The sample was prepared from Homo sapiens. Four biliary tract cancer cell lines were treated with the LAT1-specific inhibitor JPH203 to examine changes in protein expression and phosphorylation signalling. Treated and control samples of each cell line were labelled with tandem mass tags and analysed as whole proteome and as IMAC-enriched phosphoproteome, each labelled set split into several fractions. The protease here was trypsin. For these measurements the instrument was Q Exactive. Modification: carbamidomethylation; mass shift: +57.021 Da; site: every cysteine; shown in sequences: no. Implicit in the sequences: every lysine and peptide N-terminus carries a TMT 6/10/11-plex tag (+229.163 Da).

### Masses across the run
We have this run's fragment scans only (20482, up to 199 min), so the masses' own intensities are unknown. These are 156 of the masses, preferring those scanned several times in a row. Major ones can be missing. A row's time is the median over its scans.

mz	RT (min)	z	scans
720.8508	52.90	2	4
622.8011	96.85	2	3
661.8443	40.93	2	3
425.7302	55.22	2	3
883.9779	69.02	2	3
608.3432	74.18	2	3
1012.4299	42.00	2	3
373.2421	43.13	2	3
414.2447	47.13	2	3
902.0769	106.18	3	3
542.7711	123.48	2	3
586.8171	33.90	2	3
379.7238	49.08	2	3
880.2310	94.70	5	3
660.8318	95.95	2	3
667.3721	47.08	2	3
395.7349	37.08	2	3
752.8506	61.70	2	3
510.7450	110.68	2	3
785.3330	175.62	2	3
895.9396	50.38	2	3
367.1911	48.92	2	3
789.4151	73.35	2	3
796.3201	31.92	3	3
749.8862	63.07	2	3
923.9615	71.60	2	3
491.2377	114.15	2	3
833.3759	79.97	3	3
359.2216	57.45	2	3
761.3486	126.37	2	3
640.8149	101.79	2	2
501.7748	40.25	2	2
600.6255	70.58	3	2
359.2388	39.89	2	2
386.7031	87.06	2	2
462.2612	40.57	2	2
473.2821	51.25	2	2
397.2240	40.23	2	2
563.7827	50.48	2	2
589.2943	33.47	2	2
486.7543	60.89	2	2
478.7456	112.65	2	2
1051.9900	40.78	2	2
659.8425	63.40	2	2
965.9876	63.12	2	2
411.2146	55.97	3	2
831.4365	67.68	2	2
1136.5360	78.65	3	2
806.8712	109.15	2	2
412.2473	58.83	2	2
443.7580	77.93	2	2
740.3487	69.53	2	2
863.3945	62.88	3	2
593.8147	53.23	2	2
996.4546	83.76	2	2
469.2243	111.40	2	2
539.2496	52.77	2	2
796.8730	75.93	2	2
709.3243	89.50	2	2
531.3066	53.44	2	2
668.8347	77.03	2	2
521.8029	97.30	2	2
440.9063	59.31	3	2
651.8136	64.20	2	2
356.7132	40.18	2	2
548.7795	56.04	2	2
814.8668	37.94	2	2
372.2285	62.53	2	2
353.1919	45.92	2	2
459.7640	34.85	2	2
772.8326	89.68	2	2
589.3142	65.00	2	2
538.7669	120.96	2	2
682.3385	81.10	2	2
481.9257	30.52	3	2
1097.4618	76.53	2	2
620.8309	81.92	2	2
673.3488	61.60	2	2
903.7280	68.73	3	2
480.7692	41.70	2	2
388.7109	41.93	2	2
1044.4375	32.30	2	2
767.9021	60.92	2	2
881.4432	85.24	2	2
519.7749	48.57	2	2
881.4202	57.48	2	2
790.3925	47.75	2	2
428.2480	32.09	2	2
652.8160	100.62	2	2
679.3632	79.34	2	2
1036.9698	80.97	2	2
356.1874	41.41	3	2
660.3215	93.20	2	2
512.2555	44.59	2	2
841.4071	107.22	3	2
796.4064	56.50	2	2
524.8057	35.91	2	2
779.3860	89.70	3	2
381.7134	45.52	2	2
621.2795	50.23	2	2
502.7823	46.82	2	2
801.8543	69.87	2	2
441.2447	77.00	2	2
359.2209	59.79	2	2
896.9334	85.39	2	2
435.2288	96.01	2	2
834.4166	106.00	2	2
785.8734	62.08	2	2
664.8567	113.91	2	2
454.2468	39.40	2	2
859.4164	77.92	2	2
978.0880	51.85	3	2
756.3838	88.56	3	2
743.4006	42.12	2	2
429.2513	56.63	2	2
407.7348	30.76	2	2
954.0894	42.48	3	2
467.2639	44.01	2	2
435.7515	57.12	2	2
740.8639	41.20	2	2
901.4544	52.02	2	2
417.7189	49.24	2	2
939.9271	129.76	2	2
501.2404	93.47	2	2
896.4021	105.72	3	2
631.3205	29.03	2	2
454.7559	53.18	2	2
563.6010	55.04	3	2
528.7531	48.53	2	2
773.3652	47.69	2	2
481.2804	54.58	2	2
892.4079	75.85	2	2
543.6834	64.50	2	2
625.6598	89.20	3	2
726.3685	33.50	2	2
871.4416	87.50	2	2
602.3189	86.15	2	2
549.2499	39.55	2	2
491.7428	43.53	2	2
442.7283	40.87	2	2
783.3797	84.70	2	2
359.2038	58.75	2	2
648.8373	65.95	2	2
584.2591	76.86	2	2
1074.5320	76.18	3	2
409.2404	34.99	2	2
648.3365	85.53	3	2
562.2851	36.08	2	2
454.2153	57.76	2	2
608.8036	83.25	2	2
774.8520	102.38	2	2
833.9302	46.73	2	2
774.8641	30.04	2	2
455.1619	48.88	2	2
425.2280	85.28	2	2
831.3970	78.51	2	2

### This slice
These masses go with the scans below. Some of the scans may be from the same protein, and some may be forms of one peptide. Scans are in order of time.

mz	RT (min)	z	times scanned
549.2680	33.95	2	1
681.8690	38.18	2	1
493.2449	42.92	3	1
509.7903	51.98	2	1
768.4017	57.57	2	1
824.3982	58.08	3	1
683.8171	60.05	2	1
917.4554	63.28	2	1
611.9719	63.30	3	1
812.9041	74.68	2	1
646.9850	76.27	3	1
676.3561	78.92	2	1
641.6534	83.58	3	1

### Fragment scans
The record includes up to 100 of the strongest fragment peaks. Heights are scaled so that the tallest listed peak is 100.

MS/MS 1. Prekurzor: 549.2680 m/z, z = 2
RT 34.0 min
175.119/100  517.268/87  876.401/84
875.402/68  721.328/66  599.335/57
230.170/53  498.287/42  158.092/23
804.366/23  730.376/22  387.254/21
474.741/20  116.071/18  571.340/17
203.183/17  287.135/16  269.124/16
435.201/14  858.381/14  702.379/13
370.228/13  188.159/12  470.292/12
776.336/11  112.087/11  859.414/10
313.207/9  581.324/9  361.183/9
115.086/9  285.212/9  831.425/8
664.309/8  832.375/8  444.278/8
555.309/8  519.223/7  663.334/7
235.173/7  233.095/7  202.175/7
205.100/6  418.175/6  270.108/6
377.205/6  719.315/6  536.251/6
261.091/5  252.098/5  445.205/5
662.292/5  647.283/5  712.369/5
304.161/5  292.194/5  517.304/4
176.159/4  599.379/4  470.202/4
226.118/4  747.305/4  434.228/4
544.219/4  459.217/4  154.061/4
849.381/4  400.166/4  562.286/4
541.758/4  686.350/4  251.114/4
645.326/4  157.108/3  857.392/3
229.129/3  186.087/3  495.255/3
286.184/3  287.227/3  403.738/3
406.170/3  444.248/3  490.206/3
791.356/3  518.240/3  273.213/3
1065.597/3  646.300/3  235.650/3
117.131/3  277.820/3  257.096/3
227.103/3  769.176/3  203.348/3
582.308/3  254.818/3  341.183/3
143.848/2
Likeliest peptide: M(+15.99)GQTMER
P(correct): 99%
Other candidates: none
Fragment annotation:
175.119  y1
517.268  p-CH4SO++
721.328  y6
599.335  b4-CH4SO
230.170  cleaved tag
498.287  b3-CH4SO
158.092  y1-NH3
730.376  b5-CH4SO
287.135  y2-NH3
435.201  y3
370.228  b2-CH4SO
112.087  imm(R-NH3)
859.414  b6-CH4SO
664.309  y5
519.223  y4-NH3
663.334  b4
418.175  y3-NH3
377.205  b1
536.251  y4
647.283  y5-NH3
304.161  y2
434.228  b2
562.286  b3
645.326  b4-H2O
157.108  y1-H2O
518.240  y4-H2O
646.300  b4-NH3

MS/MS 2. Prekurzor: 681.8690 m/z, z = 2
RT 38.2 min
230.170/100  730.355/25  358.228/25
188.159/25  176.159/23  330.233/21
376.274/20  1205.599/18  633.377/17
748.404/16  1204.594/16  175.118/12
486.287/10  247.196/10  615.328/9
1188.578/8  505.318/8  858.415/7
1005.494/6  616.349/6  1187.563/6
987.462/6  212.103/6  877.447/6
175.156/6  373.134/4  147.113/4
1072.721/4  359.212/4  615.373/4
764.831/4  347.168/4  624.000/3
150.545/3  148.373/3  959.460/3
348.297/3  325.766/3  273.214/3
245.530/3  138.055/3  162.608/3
Likeliest peptide: QQEDQEK
P(correct): 99%
Other candidates: none
Fragment annotation:
230.170  cleaved tag
730.355  b4
358.228  b1
330.233  a1
376.274  y1
633.377  y3
748.404  y4
486.287  b2
615.328  b3
505.318  y2
858.415  b5
1005.494  y6
616.349  y3-NH3
987.462  b6
877.447  y5
373.134  internal QED
615.373  y3-H2O
959.460  a6

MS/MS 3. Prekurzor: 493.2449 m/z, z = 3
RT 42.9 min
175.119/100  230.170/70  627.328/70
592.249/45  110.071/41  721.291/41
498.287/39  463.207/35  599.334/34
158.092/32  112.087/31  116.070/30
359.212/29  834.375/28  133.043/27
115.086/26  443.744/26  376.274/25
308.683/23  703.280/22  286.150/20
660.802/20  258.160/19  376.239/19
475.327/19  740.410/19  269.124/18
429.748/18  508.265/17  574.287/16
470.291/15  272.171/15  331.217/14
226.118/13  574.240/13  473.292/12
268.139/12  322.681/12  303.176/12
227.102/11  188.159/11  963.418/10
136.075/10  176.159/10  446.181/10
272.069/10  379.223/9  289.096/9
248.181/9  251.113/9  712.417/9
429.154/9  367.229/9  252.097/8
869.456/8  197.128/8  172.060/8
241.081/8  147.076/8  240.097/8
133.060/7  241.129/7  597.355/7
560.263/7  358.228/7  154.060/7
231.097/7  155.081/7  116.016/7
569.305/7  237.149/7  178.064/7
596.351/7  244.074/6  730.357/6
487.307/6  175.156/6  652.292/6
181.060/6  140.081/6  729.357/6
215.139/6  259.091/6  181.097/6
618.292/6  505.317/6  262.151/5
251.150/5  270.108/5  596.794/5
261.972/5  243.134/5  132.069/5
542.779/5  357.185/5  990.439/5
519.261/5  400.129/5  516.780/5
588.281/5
Likeliest peptide: ERELEECQR
P(correct): 99%
Other candidates: none
Fragment annotation:
175.119  y1
230.170  cleaved tag
627.328  b3-NH3
592.249  y4
721.291  y5
498.287  b2-NH3
463.207  y3
158.092  y1-NH3
112.087  imm(R-NH3)
359.212  b1
834.375  y6
133.043  imm(C(cam))
443.744  b5++
703.280  y5-H2O
286.150  y2-NH3
258.160  b2++
740.410  b4-NH3
508.265  b6++
331.217  a1
574.240  y4-H2O
322.681  b3++
303.176  y2
963.418  y7
446.181  y3-NH3
379.223  b4++
289.096  internal CQ
869.456  b5-NH3
241.081  internal EE-H2O
560.263  y8++
231.097  internal EE-CO
215.139  internal EL-CO
259.091  internal EE
243.134  internal EL
588.281  b7++

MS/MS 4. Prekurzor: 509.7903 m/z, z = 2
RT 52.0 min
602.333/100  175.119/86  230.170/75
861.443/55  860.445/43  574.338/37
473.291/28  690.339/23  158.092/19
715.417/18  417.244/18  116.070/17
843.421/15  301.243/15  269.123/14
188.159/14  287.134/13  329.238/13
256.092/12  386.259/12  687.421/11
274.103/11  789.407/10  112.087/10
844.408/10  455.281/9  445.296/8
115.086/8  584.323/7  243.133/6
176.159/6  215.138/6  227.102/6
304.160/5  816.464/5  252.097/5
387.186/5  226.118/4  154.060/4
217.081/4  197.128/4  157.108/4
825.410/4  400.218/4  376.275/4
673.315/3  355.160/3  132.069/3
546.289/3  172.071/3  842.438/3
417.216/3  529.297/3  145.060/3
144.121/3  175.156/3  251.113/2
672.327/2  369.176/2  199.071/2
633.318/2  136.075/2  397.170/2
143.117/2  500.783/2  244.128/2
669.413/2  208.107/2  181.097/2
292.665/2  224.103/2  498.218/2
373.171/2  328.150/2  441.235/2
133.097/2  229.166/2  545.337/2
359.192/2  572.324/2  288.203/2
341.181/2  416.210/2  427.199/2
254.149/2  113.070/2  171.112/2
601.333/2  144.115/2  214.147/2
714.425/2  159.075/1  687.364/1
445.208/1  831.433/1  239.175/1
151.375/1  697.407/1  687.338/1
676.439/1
Likeliest peptide: VGSEIER
P(correct): 99%
Other candidates: none
Fragment annotation:
602.333  b4
175.119  y1
230.170  cleaved tag
574.338  a4
473.291  b3
690.339  y6
158.092  y1-NH3
715.417  b5
417.244  y3
301.243  a1
287.134  y2-NH3
329.238  b1
256.092  internal GSE-H2O
386.259  b2
687.421  a5
274.103  internal GSE
112.087  imm(R-NH3)
455.281  b3-H2O
445.296  a3
584.323  b4-H2O
243.133  internal EI
215.138  internal EI-CO
304.160  y2
387.186  internal GSEI
217.081  internal SE
157.108  y1-H2O
400.218  y3-NH3
673.315  y6-NH3
546.289  y4
145.060  internal GS
672.327  y6-H2O
199.071  internal SE-H2O
633.318  y5
500.783  p-H2O++
697.407  b5-H2O

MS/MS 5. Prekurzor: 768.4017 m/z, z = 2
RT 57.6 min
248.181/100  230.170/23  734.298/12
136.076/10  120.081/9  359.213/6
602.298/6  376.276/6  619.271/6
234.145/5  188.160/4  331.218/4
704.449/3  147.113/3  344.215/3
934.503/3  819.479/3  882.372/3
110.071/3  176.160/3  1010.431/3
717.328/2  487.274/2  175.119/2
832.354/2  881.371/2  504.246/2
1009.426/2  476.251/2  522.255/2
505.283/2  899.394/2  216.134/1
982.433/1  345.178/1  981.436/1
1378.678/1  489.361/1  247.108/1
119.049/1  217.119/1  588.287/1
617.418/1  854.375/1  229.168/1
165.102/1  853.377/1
Likeliest peptide: not identified

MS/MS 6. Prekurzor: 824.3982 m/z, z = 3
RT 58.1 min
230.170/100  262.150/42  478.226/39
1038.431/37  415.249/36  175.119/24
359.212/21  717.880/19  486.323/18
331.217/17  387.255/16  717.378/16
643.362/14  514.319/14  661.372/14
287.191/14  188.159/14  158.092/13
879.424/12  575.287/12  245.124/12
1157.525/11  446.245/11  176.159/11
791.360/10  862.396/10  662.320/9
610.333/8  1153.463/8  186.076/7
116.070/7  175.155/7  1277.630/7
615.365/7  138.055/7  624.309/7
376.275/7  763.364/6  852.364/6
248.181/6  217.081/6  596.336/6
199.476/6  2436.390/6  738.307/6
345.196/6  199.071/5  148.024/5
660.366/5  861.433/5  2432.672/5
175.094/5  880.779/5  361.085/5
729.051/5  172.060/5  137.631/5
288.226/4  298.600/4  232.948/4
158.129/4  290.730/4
Likeliest peptide: ESESEAKVDGETASDSESR
P(correct): 99%
Other candidates: none
Fragment annotation:
230.170  cleaved tag
262.150  y2
478.226  y4
1038.431  y10
175.119  y1
359.212  b1
717.880  b9++ iso1
331.217  a1
717.378  b9++
158.092  y1-NH3
575.287  b3
245.124  y2-NH3
446.245  b2
791.360  b5
862.396  b6
662.320  b4
610.333  b7++
1153.463  y11
763.364  a5
852.364  y8

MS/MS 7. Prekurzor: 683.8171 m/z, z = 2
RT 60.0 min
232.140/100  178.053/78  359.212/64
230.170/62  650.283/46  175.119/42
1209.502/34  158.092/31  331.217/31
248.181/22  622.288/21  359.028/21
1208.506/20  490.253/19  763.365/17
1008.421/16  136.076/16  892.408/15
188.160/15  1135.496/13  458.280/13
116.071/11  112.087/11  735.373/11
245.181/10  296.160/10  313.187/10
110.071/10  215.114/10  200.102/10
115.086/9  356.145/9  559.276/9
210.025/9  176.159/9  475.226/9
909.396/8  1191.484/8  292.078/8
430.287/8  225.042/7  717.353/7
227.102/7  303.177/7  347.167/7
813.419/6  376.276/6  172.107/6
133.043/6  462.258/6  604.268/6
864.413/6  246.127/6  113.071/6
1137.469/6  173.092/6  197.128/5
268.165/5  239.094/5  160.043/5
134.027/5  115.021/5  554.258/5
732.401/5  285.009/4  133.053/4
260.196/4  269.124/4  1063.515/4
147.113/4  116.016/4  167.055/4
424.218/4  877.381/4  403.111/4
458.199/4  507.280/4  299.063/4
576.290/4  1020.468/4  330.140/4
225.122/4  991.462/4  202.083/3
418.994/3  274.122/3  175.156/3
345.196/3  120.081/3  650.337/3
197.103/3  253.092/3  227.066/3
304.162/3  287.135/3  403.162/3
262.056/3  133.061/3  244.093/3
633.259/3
Likeliest peptide: EMCIEQDGR
P(correct): 99%
Other candidates: none
Fragment annotation:
232.140  y2
359.212  b1
230.170  cleaved tag
650.283  b3
175.119  y1
158.092  y1-NH3
331.217  a1
622.288  a3
490.253  b2
763.365  b4
1008.421  y8
892.408  b5
1135.496  b7
112.087  imm(R-NH3)
735.373  a4
215.114  y2-NH3
475.226  y4
292.078  internal MC
717.353  y6
347.167  y3
133.043  imm(C(cam))
462.258  a2
604.268  y5
864.413  a5
246.127  internal CI-CO
877.381  y7
458.199  y4-NH3
1020.468  b6
330.140  y3-NH3
274.122  internal CI
403.162  internal CIE
244.093  internal QD

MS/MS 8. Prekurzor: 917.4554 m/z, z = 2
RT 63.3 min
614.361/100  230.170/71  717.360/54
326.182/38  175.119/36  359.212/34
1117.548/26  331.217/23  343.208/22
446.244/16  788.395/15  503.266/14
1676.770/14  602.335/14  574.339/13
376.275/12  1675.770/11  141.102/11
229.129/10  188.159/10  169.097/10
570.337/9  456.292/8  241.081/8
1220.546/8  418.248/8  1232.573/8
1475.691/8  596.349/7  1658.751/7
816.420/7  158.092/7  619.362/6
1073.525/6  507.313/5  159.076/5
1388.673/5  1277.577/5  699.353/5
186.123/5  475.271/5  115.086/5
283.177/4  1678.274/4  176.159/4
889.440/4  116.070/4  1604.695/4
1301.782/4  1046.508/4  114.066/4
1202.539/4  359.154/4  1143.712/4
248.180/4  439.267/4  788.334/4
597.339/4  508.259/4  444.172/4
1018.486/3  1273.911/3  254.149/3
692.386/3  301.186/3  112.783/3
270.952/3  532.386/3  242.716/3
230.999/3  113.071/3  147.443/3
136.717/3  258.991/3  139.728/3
Likeliest peptide: ESGVDAETSDGTLPAR
P(correct): 98%
Other candidates: none
Fragment annotation:
614.361  y6
230.170  cleaved tag
717.360  b5
326.182  y3-NH3
175.119  y1
359.212  b1
1117.548  y11
331.217  a1
343.208  y3
446.244  b2
788.395  b6
503.266  b3
602.335  b4
574.339  a4
141.102  internal PA-CO
229.129  y2-NH3
169.097  internal PA
456.292  y4
1220.546  b10
418.248  a2
1232.573  y12
1475.691  y15
596.349  y6-H2O
816.420  y8
158.092  y1-NH3
159.076  internal GT
1388.673  y14
1277.577  b11
699.353  b5-H2O
475.271  a3
1046.508  y10
1202.539  b10-H2O
359.154  internal SGVD
439.267  y4-NH3
597.339  y6-NH3
1018.486  b8

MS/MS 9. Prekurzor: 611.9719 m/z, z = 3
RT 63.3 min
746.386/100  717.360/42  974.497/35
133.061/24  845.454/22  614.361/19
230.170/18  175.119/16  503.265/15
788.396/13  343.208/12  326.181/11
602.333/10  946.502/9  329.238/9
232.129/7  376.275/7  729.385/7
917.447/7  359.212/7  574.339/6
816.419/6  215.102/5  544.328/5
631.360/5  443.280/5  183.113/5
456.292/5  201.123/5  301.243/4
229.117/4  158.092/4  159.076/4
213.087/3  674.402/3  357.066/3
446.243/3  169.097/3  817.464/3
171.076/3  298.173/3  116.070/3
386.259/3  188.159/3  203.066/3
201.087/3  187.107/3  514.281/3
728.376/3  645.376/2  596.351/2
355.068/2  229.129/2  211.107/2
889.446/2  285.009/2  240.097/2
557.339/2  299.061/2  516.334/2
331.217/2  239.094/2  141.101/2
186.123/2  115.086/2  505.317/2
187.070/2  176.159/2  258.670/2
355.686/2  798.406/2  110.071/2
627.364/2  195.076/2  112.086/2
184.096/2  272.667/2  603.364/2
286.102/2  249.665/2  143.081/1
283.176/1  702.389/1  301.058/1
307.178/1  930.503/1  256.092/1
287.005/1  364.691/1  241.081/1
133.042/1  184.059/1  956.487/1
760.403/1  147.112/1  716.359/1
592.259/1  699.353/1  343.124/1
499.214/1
Same neutral mass as scan 8, in a different charge state and at about the same time. The peaks in common include scan 8's b4, b5, b6, y1, y3, y4, y6 and y8.
Likeliest peptide: ESGVDAETSDGTLPAR
P(correct): 99%
Other candidates: none
Fragment annotation:
717.360  b5
614.361  y6
230.170  cleaved tag
175.119  y1
503.265  b3
788.396  b6
343.208  y3
326.181  y3-NH3
602.333  b4
729.385  y7
917.447  b7
359.212  b1
574.339  a4
816.419  y8
456.292  y4
158.092  y1-NH3
446.243  b2
596.351  y6-H2O
229.129  y2-NH3
889.446  a7
557.339  y5
331.217  a1
798.406  y8-H2O
112.086  imm(R-NH3)
760.403  a6
699.353  b5-H2O

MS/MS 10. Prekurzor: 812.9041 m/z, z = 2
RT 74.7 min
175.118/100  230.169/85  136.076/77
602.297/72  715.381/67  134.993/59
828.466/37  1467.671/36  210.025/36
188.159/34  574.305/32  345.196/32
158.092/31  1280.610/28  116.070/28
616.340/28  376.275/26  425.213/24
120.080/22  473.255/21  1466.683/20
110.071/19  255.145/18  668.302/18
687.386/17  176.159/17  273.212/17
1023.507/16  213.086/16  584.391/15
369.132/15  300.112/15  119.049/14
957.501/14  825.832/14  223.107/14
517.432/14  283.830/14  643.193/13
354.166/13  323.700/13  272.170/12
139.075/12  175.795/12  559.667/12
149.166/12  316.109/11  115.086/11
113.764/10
Likeliest peptide: DQELIENESYR
P(correct): 99%
Other candidates: none
Fragment annotation:
175.118  y1
230.169  cleaved tag
136.076  imm(Y)
602.297  b3
715.381  b4
828.466  b5
574.305  a3
345.196  b1
158.092  y1-NH3
1280.610  y10
425.213  y3
473.255  b2
668.302  y5
687.386  a4
1023.507  y8
957.501  b6

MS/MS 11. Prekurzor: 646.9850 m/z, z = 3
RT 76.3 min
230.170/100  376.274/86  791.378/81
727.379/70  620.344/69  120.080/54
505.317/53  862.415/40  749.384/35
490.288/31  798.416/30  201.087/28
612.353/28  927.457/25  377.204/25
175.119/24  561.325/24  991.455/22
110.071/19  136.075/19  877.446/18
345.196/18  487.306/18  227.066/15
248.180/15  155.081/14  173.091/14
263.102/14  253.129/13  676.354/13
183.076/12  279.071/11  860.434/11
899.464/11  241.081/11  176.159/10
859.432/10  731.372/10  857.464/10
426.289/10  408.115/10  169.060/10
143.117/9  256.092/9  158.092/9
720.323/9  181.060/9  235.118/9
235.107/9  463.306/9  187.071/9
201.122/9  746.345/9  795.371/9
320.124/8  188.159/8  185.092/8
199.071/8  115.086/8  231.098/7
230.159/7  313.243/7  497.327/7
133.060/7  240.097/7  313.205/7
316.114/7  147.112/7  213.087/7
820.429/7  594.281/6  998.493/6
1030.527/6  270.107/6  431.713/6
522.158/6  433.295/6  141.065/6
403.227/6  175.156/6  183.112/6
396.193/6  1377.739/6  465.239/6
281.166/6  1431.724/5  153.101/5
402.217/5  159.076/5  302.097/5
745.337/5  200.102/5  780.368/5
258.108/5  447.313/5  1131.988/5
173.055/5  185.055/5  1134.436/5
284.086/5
Likeliest peptide: M(+15.99)LADDAEAGAEDEK
P(correct): 99%
Other candidates: none
Fragment annotation:
230.170  cleaved tag
376.274  y1
791.378  b5
727.379  b5-CH4SO
620.344  y3
505.317  y2
862.415  b6
749.384  y4
490.288  b2
798.416  b6-CH4SO
612.353  b4-CH4SO
927.457  b7-CH4SO
377.204  b1
561.325  b3
991.455  b7
877.446  y6
487.306  y2-H2O
676.354  b4
860.434  y6-H2O iso1
859.432  y6-H2O
731.372  y4-H2O
426.289  b2-CH4SO
497.327  b3-CH4SO
240.097  internal EAG-H2O
316.114  internal DAE
820.429  y5
998.493  b8-CH4SO
302.097  internal ADD
200.102  internal AGA
258.108  internal EAG

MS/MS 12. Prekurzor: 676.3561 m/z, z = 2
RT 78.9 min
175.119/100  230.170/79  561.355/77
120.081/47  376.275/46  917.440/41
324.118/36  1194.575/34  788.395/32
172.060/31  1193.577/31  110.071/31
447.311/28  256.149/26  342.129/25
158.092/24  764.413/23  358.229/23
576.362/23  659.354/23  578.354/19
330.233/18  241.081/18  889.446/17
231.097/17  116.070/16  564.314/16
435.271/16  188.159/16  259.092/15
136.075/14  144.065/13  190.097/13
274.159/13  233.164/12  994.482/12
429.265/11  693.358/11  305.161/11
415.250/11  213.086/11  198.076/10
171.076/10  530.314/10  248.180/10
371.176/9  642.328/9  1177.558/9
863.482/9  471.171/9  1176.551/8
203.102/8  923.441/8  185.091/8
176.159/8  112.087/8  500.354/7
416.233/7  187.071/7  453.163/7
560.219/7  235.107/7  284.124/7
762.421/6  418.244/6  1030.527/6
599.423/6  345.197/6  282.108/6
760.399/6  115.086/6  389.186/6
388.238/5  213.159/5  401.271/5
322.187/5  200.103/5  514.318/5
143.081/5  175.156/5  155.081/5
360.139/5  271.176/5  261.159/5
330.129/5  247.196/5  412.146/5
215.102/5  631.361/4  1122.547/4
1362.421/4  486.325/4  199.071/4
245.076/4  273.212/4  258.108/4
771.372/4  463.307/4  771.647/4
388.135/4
Likeliest peptide: QATEEELFR
P(correct): 99%
Other candidates: none
Fragment annotation:
175.119  y1
230.170  cleaved tag
120.081  imm(F)
917.440  b6
788.395  b5
342.129  internal TEE-H2O
158.092  y1-NH3
358.229  b1
659.354  b4
330.233  a1
889.446  a6
564.314  y4
435.271  y3
994.482  y8
429.265  b2
693.358  y5
305.161  y2-NH3
530.314  b3
642.328  b4-NH3
923.441  y7
112.087  imm(R-NH3)
418.244  y3-NH3
1030.527  b7
760.399  a5
401.271  a2
322.187  y2
360.139  internal TEE
631.361  a4
771.372  b5-NH3
388.135  internal EEE

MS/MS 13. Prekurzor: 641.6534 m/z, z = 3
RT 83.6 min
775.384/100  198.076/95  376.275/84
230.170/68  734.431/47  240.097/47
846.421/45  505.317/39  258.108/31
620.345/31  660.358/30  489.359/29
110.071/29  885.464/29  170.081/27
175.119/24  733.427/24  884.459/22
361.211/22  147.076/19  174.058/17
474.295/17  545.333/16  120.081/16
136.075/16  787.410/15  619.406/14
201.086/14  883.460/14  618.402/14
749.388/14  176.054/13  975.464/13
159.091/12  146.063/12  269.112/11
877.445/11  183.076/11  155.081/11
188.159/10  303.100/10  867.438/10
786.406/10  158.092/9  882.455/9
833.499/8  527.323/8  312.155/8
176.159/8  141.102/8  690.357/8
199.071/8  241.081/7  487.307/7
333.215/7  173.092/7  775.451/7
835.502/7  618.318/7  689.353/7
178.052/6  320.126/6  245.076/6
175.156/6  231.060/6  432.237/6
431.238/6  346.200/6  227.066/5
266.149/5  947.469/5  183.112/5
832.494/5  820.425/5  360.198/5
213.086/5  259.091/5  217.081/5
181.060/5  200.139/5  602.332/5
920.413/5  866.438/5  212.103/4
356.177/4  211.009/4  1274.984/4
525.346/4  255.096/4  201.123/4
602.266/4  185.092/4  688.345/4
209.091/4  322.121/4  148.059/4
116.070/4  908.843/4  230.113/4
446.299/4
Against scan 11, this peptide measures about 15.99 Da lighter. Recurring here: scan 11's y1, y2, y3, y4, y5 and y6. Moved by the same mass: scan 11's b1 to 361.211, b2 to 474.295, b3 to 545.333, b4 to 660.358, b5 to 775.384.
Likeliest peptide: MLADDAEAGAEDEK
P(correct): 99%
Other candidates: none
Fragment annotation:
775.384  b5
376.275  y1
230.170  cleaved tag
240.097  internal EAG-H2O
846.421  b6
505.317  y2
258.108  internal EAG
620.345  y3
660.358  b4
361.211  b1
474.295  b2
545.333  b3
749.388  y4
975.464  b7
877.445  y6
527.323  b3-H2O
487.307  y2-H2O
333.215  a1
947.469  a7
820.425  y5
602.332  y3-H2O
446.299  a2

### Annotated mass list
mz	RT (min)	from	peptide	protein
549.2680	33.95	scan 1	M(+15.99)GQTMER	HNRNPM
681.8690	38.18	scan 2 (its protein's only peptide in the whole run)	QQEDQEK	SPEN (or a close relative) (rests on one peptide)
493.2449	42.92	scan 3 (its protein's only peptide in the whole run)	ERELEECQR	STUB1 (rests on one peptide)
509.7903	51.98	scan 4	VGSEIER	HNRNPM
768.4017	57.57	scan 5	unassigned	-
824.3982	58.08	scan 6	ESESEAKVDGETASDSESR	CDS2
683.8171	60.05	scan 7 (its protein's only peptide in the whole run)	EMCIEQDGR	CSGALNACT1 (rests on one peptide)
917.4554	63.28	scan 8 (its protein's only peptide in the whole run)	ESGVDAETSDGTLPAR	ABCA1 (rests on one peptide)
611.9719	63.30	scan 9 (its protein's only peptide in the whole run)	ESGVDAETSDGTLPAR	ABCA1 (rests on one peptide)
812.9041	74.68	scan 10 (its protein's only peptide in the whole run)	DQELIENESYR	CCSER2 (rests on one peptide)
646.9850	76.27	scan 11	M(+15.99)LADDAEAGAEDEK	ZC3H4
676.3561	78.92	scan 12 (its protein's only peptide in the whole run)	QATEEELFR	AMDHD1 (rests on one peptide)
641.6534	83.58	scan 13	MLADDAEAGAEDEK	ZC3H4

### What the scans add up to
- Scans 1 and 4: 2 peptides of Heterogeneous nuclear ribonucleoprotein M (HNRNPM, P52272). These scans cover residues 430-436 and 472-478 of its 730 residues.